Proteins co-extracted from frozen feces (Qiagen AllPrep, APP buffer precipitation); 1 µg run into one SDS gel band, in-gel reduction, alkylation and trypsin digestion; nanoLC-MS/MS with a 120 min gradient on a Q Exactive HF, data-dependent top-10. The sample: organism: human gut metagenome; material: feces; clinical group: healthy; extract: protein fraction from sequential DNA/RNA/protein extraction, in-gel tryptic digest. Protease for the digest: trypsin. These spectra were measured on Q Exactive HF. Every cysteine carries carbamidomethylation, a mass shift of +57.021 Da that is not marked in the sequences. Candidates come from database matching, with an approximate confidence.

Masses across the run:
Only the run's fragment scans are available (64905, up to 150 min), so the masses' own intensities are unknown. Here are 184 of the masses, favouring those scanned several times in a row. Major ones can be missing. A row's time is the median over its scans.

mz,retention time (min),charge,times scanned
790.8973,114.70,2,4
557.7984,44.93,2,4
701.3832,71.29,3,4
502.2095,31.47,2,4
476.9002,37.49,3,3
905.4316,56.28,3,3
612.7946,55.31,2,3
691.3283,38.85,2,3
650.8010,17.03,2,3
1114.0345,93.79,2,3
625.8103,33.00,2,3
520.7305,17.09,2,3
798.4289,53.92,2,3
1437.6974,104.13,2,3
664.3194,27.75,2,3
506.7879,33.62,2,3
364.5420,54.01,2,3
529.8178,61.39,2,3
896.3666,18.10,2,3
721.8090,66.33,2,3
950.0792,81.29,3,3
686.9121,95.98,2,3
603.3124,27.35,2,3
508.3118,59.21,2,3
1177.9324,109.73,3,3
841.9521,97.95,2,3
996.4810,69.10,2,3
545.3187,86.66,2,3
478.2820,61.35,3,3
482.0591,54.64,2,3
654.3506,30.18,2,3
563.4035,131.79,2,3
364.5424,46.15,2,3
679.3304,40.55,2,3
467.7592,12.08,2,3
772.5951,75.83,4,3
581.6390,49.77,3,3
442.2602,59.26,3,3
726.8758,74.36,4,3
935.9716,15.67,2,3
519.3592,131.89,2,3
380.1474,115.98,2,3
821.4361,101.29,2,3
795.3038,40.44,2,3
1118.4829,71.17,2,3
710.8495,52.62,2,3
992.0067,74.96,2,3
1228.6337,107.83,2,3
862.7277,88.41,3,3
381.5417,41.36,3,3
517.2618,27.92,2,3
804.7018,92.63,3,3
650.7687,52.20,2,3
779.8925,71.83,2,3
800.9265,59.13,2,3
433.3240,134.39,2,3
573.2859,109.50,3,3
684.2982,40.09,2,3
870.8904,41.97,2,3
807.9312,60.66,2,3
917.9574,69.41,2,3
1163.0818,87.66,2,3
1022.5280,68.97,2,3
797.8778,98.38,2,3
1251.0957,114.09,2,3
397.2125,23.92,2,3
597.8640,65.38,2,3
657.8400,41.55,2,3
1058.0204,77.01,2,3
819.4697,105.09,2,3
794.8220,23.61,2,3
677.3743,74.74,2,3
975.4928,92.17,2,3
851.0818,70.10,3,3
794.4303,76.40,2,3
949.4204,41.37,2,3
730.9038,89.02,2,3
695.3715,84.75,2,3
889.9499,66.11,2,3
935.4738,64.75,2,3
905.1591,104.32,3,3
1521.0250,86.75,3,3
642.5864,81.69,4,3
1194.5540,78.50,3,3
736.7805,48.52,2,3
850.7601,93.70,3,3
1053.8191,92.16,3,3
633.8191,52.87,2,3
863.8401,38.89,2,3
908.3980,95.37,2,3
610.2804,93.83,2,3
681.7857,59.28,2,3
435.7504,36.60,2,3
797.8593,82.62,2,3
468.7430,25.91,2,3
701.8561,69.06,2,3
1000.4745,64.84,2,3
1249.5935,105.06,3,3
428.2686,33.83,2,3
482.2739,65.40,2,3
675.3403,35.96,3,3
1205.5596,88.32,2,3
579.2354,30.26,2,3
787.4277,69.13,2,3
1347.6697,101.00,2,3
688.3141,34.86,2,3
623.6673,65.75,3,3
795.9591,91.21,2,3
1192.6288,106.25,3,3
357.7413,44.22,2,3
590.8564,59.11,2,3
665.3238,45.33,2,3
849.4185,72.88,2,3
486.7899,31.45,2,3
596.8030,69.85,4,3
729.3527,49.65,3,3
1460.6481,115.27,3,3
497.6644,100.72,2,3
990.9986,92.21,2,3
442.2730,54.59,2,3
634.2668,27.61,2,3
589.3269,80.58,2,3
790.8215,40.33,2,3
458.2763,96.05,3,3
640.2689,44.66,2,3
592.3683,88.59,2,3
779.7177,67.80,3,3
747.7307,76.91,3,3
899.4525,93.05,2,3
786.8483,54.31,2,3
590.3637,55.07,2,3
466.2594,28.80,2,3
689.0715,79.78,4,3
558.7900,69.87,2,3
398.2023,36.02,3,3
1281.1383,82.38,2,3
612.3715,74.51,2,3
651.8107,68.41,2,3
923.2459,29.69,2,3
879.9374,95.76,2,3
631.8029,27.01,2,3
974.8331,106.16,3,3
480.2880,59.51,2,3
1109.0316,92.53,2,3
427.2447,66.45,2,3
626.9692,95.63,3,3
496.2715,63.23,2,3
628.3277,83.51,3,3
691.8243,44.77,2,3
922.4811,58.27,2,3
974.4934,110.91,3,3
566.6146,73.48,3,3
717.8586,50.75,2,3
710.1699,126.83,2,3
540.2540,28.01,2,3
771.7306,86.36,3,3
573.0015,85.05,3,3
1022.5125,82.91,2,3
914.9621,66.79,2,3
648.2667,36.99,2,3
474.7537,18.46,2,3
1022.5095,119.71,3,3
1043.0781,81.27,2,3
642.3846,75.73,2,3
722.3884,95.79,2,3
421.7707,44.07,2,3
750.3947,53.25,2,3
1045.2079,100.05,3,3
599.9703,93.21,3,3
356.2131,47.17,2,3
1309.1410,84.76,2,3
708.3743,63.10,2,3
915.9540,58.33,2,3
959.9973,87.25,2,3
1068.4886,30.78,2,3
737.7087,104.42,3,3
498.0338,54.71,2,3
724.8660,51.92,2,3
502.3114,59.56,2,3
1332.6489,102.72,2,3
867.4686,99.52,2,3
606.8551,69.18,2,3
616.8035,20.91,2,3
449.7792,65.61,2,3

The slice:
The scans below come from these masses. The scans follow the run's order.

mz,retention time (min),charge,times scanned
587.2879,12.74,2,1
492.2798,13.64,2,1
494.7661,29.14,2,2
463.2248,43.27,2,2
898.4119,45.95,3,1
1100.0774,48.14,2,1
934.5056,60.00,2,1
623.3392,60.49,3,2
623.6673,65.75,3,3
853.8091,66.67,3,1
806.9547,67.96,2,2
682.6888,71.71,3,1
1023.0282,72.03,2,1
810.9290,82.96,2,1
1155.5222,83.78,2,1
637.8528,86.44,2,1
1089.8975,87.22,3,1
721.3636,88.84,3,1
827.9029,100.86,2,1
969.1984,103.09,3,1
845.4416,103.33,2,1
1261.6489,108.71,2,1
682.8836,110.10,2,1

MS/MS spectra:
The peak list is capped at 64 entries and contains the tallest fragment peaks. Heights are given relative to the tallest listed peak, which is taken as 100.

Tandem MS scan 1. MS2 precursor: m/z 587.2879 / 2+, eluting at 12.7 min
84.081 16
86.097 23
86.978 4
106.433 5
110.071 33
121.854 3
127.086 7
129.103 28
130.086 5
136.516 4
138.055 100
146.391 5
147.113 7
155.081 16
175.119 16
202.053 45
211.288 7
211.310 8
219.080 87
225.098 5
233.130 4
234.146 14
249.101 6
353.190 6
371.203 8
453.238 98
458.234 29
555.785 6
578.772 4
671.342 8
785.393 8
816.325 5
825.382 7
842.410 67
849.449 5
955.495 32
Interpretation: AM(+15.99)IGNNVSHSK 0.99
Interpreted peaks: {"b2": 219.08, "y8": 842.41, "H immonium": 110.07, "y9": 955.50, "y4": 458.23, "y1-18": 129.10, "L/I immonium": 86.10, "K-17 immonium": 84.08, "b2-64": 155.08, "y2": 234.15, "y7": 785.39, "y6": 671.34, "y3": 371.20, "y1": 147.11, "y8-17": 825.38, "y3-18": 353.19, "y1-17": 130.09, "internal SH": 225.10, "p-17^2+": 578.77}

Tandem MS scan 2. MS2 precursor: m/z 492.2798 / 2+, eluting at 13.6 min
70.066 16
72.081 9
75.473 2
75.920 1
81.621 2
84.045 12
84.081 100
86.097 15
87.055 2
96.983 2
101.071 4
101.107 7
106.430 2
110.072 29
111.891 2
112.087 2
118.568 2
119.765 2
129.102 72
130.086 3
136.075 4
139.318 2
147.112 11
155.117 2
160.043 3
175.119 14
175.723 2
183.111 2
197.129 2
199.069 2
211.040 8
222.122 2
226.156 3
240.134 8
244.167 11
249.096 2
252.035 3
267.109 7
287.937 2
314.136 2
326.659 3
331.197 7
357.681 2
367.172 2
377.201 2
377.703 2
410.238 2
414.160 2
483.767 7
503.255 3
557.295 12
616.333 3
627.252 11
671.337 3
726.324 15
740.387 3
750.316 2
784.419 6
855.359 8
Interpretation: KALNPESPK 0.99
Interpreted peaks: {"K-17 immonium": 84.08, "y1-18": 129.10, "P immonium": 70.07, "L/I immonium": 86.10, "E-18 immonium": 84.05, "y5": 557.30, "y2": 244.17, "y1": 147.11, "y3": 331.20, "p-17^2+": 483.77, "a1": 101.11, "y7": 784.42, "y1-17": 130.09, "y6": 671.34, "b7": 740.39, "y2-18": 226.16, "internal PES": 314.14, "b4-17": 410.24, "b2-17": 183.11, "N immonium": 87.06}

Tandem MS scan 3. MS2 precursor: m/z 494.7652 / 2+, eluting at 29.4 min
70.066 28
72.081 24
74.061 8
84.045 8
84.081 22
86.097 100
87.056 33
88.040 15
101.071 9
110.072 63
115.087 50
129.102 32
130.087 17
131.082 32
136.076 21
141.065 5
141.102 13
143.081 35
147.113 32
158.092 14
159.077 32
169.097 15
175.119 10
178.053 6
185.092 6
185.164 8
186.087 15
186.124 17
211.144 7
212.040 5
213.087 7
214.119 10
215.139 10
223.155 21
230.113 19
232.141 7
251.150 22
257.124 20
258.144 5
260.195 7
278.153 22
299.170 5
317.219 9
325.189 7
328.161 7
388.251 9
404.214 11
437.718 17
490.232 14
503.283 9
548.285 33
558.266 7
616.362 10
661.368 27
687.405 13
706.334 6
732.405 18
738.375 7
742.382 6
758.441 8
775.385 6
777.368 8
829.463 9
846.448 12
Interpretation: AANALCAGIK 0.99
Interpreted peaks: {"L/I immonium": 86.10, "a2": 115.09, "b2": 143.08, "N immonium": 87.06, "y5": 548.29, "y1-18": 129.10, "y1": 147.11, "y6": 661.37, "K-17 immonium": 84.08, "b3": 257.12, "y7": 732.41, "y1-17": 130.09, "y8": 846.45, "y3": 317.22, "y4": 388.25, "y2": 260.20, "b4": 328.16, "internal NAL": 299.17}

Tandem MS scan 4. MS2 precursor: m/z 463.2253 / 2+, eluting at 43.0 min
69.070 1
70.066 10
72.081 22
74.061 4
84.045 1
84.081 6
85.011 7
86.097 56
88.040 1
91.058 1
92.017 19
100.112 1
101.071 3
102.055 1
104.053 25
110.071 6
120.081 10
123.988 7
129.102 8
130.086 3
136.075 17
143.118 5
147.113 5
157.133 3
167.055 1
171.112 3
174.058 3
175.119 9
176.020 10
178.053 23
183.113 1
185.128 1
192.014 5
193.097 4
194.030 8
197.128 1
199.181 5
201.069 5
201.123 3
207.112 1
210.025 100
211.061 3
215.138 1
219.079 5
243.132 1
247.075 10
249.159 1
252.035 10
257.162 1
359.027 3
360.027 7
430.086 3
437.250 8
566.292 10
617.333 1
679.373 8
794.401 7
Interpretation: MDIEYVR 0.85; other 0.15
Interpreted peaks: {"L/I immonium": 86.10, "M immonium": 104.05, "V immonium": 72.08, "Y immonium": 136.08, "b2": 247.08, "y4": 566.29, "y1": 175.12, "y3": 437.25, "y5": 679.37, "y6": 794.40, "a2": 219.08, "E immonium": 102.06, "E-18 immonium": 84.05, "D immonium": 88.04, "y2-17": 257.16}

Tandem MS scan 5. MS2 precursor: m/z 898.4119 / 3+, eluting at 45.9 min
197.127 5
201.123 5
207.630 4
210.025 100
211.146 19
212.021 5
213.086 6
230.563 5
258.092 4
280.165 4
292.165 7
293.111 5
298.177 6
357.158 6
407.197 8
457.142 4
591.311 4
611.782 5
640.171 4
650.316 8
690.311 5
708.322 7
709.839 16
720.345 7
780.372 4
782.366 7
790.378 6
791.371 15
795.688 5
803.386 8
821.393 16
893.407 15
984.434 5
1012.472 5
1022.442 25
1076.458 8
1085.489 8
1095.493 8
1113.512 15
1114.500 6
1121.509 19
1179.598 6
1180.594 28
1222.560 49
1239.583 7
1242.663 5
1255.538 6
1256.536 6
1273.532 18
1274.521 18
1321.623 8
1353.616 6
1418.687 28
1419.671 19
Interpretation: ETYKGELYECPVTVENEKDMEK at M+2 0.99
Interpreted peaks: {"y10": 1222.56, "y12": 1418.69, "y8": 1022.44, "y9": 1121.51, "b10": 1273.53, "y12^2+": 709.84, "b7": 821.39, "y7": 893.41, "b9": 1113.51, "b18^2+": 1085.49, "y3": 407.20, "y5": 650.32, "b7-18": 803.39, "y11": 1321.62, "b9-18": 1095.49, "b6": 708.32, "internal YK": 292.17, "internal PVT": 298.18, "b10-17": 1256.54, "internal CPV": 357.16, "b2-18": 213.09, "b10-18": 1255.54, "internal PV": 197.13, "b17-18^2+": 1012.47, "internal VT": 201.12, "y10^2+": 611.78, "b6-18": 690.31, "internal YE": 293.11, "internal CP": 258.09, "internal PVT-18": 280.17}

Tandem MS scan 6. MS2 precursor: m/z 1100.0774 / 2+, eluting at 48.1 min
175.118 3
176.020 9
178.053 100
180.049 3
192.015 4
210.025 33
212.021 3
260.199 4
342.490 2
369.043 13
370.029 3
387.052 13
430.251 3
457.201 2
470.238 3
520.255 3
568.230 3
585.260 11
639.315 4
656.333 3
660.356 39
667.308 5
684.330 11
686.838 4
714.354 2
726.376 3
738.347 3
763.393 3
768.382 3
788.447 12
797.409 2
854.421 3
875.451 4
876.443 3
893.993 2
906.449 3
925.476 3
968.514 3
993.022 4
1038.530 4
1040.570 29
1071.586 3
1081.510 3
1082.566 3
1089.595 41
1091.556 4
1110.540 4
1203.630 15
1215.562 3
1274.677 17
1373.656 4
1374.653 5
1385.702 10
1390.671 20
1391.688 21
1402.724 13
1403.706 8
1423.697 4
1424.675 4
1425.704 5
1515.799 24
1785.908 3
Interpretation: VDAQGNVIQANPGFKPSSEIK 0.99
Interpreted peaks: {"y10": 1089.60, "y6": 660.36, "y14": 1515.80, "y12": 1274.68, "y11": 1203.63, "y13": 1402.72, "y7": 788.45, "b7": 684.33, "b6": 585.26, "y13-17": 1385.70, "b7-17": 667.31, "p-17^2+": 1091.56, "y19^2+": 993.02, "y2": 260.20, "b11": 1110.54, "b9": 925.48, "y10-18": 1071.59, "b6-17": 568.23, "a7": 656.33, "b8": 797.41}

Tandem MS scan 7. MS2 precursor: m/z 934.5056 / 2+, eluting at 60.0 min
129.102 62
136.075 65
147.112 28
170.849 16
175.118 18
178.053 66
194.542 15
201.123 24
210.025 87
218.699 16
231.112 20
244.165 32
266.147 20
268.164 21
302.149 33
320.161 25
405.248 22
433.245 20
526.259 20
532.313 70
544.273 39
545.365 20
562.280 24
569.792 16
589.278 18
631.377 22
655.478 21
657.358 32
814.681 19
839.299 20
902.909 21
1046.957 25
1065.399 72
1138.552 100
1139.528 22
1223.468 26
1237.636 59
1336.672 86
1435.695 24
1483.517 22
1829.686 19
Interpretation: FTALVVVGDGNGHVGAGLGK 0.90
Interpreted peaks: {"y13": 1138.55, "y15": 1336.67, "b5": 532.31, "y1-18": 129.10, "y14": 1237.64, "b3-18": 302.15, "y1": 147.11, "b3": 320.16, "b6": 631.38, "a4": 405.25, "b4": 433.25, "b2-18": 231.11, "y13^2+": 569.79}

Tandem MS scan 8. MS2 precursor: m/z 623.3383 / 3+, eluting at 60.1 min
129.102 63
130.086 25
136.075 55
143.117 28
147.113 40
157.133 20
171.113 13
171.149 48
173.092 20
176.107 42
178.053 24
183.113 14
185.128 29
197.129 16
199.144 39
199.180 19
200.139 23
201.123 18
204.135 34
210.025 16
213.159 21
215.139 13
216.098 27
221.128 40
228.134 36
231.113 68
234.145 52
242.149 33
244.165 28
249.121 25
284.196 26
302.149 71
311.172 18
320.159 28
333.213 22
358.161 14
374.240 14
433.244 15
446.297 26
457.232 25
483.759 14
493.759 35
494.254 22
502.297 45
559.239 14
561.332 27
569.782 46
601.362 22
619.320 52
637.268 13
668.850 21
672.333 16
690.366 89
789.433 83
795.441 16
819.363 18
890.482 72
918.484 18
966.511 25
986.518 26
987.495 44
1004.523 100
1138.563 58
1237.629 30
The same neutral mass as scan 7, in a different charge state and at about the same time. The peaks in common include scan 7's b3, b4, y1, y13, y13^2+ and y14.
Interpretation: FTALVVVGDGNGHVGAGLGK 0.99
Interpreted peaks: {"b3-18": 302.15, "b2-18": 231.11, "y1-18": 129.10, "y13": 1138.56, "y14^2+": 619.32, "y13^2+": 569.78, "y6": 502.30, "y1": 147.11, "a2": 221.13, "internal VGA": 228.13, "y2": 204.14, "internal AGL": 242.15, "y14": 1237.63, "b3": 320.16, "internal ALV": 284.20, "y11": 966.51, "y1-17": 130.09, "b2": 249.12, "y7": 601.36, "y15^2+": 668.85, "y9": 795.44, "b4": 433.24, "y11^2+": 483.76, "y4": 374.24}

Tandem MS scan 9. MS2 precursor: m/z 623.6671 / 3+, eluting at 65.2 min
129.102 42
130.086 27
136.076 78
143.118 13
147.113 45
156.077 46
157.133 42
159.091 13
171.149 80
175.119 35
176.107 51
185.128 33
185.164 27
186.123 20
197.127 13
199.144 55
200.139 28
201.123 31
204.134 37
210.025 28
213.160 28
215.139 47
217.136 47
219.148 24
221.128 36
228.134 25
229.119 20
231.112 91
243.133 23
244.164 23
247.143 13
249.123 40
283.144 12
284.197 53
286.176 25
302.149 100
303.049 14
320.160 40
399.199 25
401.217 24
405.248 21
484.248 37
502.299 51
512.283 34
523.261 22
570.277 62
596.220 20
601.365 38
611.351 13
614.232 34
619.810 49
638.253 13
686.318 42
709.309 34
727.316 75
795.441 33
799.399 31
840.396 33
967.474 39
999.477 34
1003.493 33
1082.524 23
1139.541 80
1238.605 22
Relative to scan 7, the neutral mass is about 0.98 Da heavier. The peaks in common include scan 7's b3 and y1. Moved by the same mass, divided by the ion's charge: scan 7's y13 to 1139.54, y13^2+ to 570.28, y14 to 1238.61.
Interpretation: FTALVVVGDGN(+0.98)GHVGAGLGK 0.95
Interpreted peaks: {"b3-18": 302.15, "b2-18": 231.11, "y13": 1139.54, "y13^2+": 570.28, "internal ALV": 284.20, "y6": 502.30, "y14^2+": 619.81, "y1": 147.11, "y1-18": 129.10, "b2": 249.12, "b3": 320.16, "y7": 601.37, "y2": 204.13, "y11^2+": 484.25, "a2": 221.13, "y9": 795.44, "y1-17": 130.09, "internal VGA": 228.13, "internal TAL": 286.18, "y12": 1082.52, "y14": 1238.61, "y2-18": 186.12}

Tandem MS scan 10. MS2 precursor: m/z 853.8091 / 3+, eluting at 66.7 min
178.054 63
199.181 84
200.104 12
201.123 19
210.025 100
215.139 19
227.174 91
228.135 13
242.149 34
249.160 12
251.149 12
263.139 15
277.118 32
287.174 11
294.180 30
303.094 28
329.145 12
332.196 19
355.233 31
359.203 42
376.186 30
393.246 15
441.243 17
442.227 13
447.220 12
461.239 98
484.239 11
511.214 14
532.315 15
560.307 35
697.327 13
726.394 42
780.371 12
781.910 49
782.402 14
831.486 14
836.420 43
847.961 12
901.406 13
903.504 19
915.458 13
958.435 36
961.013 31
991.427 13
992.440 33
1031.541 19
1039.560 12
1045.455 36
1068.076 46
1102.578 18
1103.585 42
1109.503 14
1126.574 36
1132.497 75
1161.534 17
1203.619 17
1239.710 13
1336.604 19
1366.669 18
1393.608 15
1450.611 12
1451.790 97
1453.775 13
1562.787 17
Interpretation: LLQAGGVDIIQPDLSHAGGLTEVKK 0.90
Interpreted peaks: {"y14": 1451.79, "b2": 227.17, "a2": 199.18, "y15-17^2+": 781.91, "y14^2+": 726.39, "b3": 355.23, "y18^2+": 961.01, "y17^2+": 903.50, "y15-17": 1562.79, "y8": 831.49, "internal GGL": 228.14, "y12": 1239.71, "internal GGVD": 329.15}

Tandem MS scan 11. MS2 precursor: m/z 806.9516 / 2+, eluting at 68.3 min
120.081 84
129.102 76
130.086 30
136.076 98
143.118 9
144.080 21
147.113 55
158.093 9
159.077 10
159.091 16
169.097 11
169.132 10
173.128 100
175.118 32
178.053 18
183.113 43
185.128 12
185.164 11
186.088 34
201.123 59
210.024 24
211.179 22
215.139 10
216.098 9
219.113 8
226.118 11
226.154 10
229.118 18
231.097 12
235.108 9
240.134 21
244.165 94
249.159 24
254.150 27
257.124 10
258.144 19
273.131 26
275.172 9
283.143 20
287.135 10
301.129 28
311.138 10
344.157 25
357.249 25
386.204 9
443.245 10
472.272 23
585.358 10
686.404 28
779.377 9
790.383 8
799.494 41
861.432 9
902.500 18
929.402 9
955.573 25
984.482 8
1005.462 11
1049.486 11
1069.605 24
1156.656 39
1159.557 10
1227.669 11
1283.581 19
Interpretation: ISANASNGVLTIDLPK 0.99
Interpreted peaks: {"a2": 173.13, "y2": 244.17, "y1-18": 129.10, "b2": 201.12, "y1": 147.11, "b2-18": 183.11, "y7": 799.49, "y11": 1156.66, "internal AN": 186.09, "y1-17": 130.09, "y6": 686.40, "b3-18": 254.15, "y3": 357.25, "internal SANA": 344.16, "y9": 955.57, "y10": 1069.61, "y4": 472.27, "internal ID": 229.12, "internal SA": 159.08, "y2-18": 226.15, "internal LT": 215.14, "y5": 585.36, "internal ANA": 257.12, "internal AN-28": 158.09, "b4": 386.20}

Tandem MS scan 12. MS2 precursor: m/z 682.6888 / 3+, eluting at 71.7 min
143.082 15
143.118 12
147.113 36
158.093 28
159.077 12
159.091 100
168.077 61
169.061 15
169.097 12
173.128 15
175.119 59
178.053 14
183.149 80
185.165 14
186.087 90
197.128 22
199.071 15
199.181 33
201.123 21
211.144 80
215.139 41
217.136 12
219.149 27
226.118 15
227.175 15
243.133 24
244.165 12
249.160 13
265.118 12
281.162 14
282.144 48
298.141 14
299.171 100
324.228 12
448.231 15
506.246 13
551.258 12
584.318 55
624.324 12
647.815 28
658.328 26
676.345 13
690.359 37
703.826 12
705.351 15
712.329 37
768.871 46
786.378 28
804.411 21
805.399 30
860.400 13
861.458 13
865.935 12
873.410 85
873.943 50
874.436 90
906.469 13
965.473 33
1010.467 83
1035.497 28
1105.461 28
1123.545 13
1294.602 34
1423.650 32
Interpretation: QGIPLIEGNIHSSDVFYR at M+1 0.99
Interpreted peaks: {"b3": 299.17, "b2": 186.09, "y15^2+ iso1": 874.44, "y7": 873.41, "y8": 1010.47, "internal IP-28": 183.15, "internal IP": 211.14, "b2-18": 168.08, "y1": 175.12, "y4": 584.32, "y15^2+": 873.94, "b3-17": 282.14, "y13^2+": 768.87, "y12^2+": 712.33, "y11": 1294.60, "internal LI-28": 199.18, "y12": 1423.65, "y11^2+": 647.82, "a2": 158.09, "y6": 786.38, "y3^2+": 243.13, "internal LI": 227.18, "b2-17": 169.06, "b3-18": 281.16, "y9": 1123.55, "p-18^3+": 676.35, "y12-17^2+": 703.83, "internal IPL": 324.23}

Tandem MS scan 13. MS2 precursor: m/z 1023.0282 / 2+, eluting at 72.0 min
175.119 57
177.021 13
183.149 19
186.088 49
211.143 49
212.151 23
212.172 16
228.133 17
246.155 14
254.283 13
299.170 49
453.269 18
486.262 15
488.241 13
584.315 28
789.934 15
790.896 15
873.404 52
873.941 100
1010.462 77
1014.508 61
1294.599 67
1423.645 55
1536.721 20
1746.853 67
Interpretation: QGIPLIEGNIHSSDVFYR 0.99
Interpreted peaks: {"y15^2+": 873.94, "y8": 1010.46, "y11": 1294.60, "y15": 1746.85, "p-17^2+": 1014.51, "y1": 175.12, "y12": 1423.65, "y7": 873.40, "b2": 186.09, "b3": 299.17, "internal IP": 211.14, "y4": 584.32, "y13": 1536.72, "internal IP-28": 183.15, "internal PLIE": 453.27, "internal NI": 228.13}

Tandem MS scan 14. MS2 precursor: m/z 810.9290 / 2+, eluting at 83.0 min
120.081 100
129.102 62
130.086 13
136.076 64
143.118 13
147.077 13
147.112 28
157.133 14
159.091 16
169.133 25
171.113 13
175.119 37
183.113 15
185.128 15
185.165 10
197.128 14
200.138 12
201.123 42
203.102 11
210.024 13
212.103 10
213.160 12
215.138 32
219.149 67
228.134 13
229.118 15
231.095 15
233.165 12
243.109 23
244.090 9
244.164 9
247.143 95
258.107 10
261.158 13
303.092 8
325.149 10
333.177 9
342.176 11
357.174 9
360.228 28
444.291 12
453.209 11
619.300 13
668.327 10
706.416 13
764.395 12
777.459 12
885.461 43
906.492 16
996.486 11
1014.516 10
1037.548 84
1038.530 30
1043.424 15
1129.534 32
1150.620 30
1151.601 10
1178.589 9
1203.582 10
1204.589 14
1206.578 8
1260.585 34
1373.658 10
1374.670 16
Interpretation: EVNQIMEAYVGIVR 0.90
Interpreted peaks: {"y9": 1037.55, "Y immonium": 136.08, "a2": 201.12, "y1": 175.12, "y10": 1150.62, "y8": 906.49, "b2": 229.12, "y6": 706.42, "y4": 444.29, "y7": 777.46, "b4-18": 453.21, "internal VNQ": 342.18, "b3-18": 325.15}

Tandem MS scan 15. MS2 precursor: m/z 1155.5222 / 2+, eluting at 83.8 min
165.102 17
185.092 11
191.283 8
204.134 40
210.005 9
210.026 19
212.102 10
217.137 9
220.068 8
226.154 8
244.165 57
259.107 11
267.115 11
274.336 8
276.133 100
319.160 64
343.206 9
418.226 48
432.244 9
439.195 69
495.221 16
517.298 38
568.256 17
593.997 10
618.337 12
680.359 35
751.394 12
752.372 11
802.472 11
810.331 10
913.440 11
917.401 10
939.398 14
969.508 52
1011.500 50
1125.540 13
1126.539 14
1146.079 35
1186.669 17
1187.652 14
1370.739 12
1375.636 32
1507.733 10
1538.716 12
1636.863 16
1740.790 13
Interpretation: FQYMTTYSYNPYAYVVN(+0.98)GK 0.99
Interpreted peaks: {"b2": 276.13, "b3": 439.20, "y3": 319.16, "y9": 1011.50, "y4": 418.23, "y2": 204.13, "y5": 517.30, "y6": 680.36, "y12": 1375.64, "internal PYAY": 495.22, "y10 iso1": 1126.54, "y10": 1125.54, "y15": 1740.79, "y13": 1538.72, "y7": 751.39, "b2-17": 259.11, "b7-18": 917.40, "internal NP": 212.10}

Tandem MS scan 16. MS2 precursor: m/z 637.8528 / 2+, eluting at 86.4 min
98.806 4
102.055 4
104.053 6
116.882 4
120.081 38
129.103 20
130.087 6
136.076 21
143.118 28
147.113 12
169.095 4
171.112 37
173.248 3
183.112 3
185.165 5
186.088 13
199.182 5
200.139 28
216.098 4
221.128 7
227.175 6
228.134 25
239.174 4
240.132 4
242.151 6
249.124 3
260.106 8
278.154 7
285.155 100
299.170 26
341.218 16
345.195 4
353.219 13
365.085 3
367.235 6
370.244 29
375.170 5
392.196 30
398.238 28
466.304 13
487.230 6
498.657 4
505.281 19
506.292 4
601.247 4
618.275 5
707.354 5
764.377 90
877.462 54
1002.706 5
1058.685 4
Interpretation: VANLIGAMLNMK 0.99
Interpreted peaks: {"b3": 285.16, "y7": 764.38, "y8": 877.46, "b2": 171.11, "y3": 392.20, "a4": 370.24, "b4": 398.24, "internal NL-28": 200.14, "a2": 143.12, "internal ANL": 299.17, "internal NL": 228.13, "y1-18": 129.10, "y4": 505.28, "internal NLI": 341.22, "internal AN": 186.09, "y1": 147.11, "internal GAM": 260.11, "y2": 278.15, "M immonium": 104.05, "internal LI": 227.18, "internal IGA": 242.15, "y1-17": 130.09, "internal LI-28": 199.18, "y3-17": 375.17, "y6": 707.35}

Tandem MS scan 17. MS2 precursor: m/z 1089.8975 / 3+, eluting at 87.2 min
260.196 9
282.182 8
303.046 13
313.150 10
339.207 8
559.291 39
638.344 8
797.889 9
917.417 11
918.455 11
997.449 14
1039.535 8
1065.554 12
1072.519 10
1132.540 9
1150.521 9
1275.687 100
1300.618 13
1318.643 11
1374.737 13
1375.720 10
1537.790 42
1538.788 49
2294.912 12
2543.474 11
Interpretation: GDTATGATKPATVETGATVYVPLFVETDDVIK at M+1 0.60; other 0.40
Interpreted peaks: {"y11": 1275.69, "y30-18^2+": 1538.79, "y13": 1537.79, "y12": 1374.74, "b14": 1300.62, "y9": 1065.55, "y8": 918.46, "b12": 1072.52, "y2": 260.20, "y11^2+": 638.34, "y19-18^2+": 1039.54}

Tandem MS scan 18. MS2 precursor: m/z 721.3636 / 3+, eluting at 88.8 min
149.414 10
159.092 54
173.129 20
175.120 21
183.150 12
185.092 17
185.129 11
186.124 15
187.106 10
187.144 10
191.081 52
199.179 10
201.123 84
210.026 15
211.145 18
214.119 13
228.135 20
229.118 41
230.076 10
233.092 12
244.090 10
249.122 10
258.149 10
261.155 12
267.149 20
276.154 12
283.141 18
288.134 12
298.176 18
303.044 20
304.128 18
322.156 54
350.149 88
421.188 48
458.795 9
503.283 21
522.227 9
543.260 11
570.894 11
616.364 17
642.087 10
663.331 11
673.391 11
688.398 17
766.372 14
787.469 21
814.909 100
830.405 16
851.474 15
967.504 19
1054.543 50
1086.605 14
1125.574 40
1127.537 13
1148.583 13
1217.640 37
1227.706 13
Interpretation: YWAIPGQEGYMHILGGLEK 0.65; YWALPGQEGYMHILGGLEK 0.20
The sequence fits with Ile and with Leu.
Interpreted peaks (best match): {"y15^2+": 814.91, "b2": 350.15, "a2": 322.16, "W immonium": 159.09, "b3": 421.19, "y11": 1217.64, "y5": 503.28, "internal LGG": 228.14, "internal PGQ": 283.14, "y6": 616.36, "b14^2+": 830.41, "y14^2+": 766.37, "y2": 276.15, "y2-18": 258.15}

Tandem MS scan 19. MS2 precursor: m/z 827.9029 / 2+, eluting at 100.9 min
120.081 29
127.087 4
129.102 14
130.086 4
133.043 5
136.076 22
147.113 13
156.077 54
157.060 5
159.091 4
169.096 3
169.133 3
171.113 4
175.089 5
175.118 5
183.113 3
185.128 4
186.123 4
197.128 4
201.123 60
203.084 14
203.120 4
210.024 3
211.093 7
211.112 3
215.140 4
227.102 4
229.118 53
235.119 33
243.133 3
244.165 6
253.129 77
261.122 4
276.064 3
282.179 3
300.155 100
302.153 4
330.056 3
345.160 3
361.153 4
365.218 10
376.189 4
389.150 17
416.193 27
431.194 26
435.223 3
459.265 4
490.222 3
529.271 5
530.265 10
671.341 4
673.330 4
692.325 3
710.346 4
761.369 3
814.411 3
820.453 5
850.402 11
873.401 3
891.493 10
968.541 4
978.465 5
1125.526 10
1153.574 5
Interpretation: DIAMVFQSYALYPH 0.99
Interpreted peaks: {"b3": 300.16, "y2": 253.13, "a2": 201.12, "y1": 156.08, "b2": 229.12, "y2-18": 235.12, "F immonium": 120.08, "y3": 416.19, "b4": 431.19, "Y immonium": 136.08, "internal AM": 203.08, "y7": 850.40, "y9": 1125.53, "b5": 530.27, "internal AM-28": 175.09, "y8": 978.47, "y4": 529.27, "internal IA": 185.13, "internal AMV": 302.15, "internal YP": 261.12, "internal SYAL": 435.22}

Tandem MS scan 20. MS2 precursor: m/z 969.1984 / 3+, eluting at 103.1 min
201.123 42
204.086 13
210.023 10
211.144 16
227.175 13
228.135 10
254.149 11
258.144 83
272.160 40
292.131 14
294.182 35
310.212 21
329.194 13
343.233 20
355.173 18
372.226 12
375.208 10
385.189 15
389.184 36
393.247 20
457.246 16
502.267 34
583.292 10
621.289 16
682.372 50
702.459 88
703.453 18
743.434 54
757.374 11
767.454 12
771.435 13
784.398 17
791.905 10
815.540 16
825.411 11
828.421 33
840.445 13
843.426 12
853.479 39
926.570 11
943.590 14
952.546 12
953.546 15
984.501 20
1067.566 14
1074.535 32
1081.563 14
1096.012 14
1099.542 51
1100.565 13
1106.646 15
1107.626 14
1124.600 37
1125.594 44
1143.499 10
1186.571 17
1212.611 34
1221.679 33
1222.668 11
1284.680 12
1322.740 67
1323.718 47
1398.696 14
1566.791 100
Interpretation: IASMVIDKESPLGQLTDYQLPLVVFK at M+1 0.85; other 0.15
Interpreted peaks: {"y6": 702.46, "y11": 1322.74, "b13-18": 1323.72, "b3": 272.16, "internal ASMV": 389.18, "y2": 294.18, "b5": 502.27, "y10": 1221.68, "b10": 1074.54, "internal PLV": 310.21, "y3": 393.25, "y7": 815.54, "b4-18": 385.19, "y9": 1106.65, "y8": 943.59, "b12": 1284.68, "y8-17": 926.57, "b3-18": 254.15}

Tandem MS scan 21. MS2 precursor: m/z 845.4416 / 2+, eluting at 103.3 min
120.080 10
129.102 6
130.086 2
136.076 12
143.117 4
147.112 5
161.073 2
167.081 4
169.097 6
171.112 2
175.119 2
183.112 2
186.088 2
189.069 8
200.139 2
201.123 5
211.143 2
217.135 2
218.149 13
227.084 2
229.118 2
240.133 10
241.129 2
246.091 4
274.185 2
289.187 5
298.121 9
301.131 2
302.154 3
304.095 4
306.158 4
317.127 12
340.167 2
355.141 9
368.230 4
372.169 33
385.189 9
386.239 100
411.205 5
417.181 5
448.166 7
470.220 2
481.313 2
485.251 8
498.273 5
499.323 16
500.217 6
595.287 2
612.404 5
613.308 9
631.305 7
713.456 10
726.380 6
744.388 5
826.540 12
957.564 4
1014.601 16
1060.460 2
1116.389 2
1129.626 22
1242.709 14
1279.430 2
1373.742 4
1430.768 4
Interpretation: AGMGMLDGMLTLLPAAK 0.99
Interpreted peaks: {"y4": 386.24, "y11": 1129.63, "y5": 499.32, "y10": 1014.60, "y12": 1242.71, "y2": 218.15, "b4": 317.13, "y8": 826.54, "y7": 713.46, "internal PAA": 240.13, "internal GM": 189.07, "b5": 448.17, "internal PA": 169.10, "y1-18": 129.10, "y6": 612.40, "internal GMLD": 417.18, "y1": 147.11, "y3": 289.19, "y2-17": 201.12, "internal DGM": 304.10, "y4-18": 368.23, "y14": 1430.77, "y13": 1373.74, "internal GMG": 246.09, "internal GML": 302.15, "y2-18": 200.14, "y1-17": 130.09, "internal LD": 229.12, "b11-18": 1060.46, "internal LP": 211.14, "internal GM-28": 161.07}

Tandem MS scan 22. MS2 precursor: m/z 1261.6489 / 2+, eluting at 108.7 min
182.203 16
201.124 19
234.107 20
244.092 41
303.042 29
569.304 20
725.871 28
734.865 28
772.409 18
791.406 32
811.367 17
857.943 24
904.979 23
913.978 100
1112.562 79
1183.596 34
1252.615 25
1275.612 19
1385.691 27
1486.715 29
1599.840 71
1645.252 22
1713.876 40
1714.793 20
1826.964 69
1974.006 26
Interpretation: DRPSLGPFLEATTTLNLFTVDQS 0.90
Interpreted peaks: {"b17^2+": 913.98, "b10": 1112.56, "b15": 1599.84, "b17": 1826.96, "internal DQ": 244.09, "b16": 1713.88, "b11": 1183.60, "y7-18": 791.41, "b14": 1486.72, "b14-18^2+": 734.87, "b13": 1385.69, "b18": 1974.01, "p-18^2+": 1252.62, "b17-18^2+": 904.98, "b5": 569.30, "y2": 234.11, "internal SL": 201.12}

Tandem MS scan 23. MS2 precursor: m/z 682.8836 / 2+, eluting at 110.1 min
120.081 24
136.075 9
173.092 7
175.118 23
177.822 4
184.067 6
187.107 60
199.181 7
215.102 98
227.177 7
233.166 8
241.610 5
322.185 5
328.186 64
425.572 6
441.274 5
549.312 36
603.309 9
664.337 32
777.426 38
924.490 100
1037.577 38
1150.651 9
Interpretation: DVLLFIDNIFR 0.99
Interpreted peaks: {"y7": 924.49, "b2": 215.10, "b3": 328.19, "a2": 187.11, "y6": 777.43, "y8": 1037.58, "y4": 549.31, "y5": 664.34, "F immonium": 120.08, "y1": 175.12, "y9": 1150.65, "internal LL-28": 199.18, "internal LL": 227.18, "b4": 441.27, "y2": 322.19}

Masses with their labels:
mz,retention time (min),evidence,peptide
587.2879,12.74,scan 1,AM(+15.99)IGNNVSHSK
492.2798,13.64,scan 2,KALNPESPK
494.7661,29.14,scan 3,AANALCAGIK
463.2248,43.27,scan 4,MDIEYVR
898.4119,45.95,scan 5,ETYKGELYECPVTVENEKDMEK at M+2
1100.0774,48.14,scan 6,VDAQGNVIQANPGFKPSSEIK
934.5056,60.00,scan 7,FTALVVVGDGNGHVGAGLGK
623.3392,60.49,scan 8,FTALVVVGDGNGHVGAGLGK
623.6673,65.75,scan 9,FTALVVVGDGN(+0.98)GHVGAGLGK
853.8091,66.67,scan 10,LLQAGGVDIIQPDLSHAGGLTEVKK
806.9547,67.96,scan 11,ISANASNGVLTIDLPK
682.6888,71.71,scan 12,QGIPLIEGNIHSSDVFYR at M+1
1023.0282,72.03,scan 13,QGIPLIEGNIHSSDVFYR
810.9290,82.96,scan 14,EVNQIMEAYVGIVR
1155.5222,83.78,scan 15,FQYMTTYSYNPYAYVVN(+0.98)GK
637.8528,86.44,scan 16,VANLIGAMLNMK
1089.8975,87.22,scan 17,GDTATGATKPATVETGATVYVPLFVETDDVIK at M+1 (uncertain)
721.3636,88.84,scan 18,YWAIPGQEGYMHILGGLEK (I or L uncertain)
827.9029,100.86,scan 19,DIAMVFQSYALYPH
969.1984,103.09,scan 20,IASMVIDKESPLGQLTDYQLPLVVFK at M+1
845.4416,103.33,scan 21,AGMGMLDGMLTLLPAAK
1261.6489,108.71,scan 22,DRPSLGPFLEATTTLNLFTVDQS
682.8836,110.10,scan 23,DVLLFIDNIFR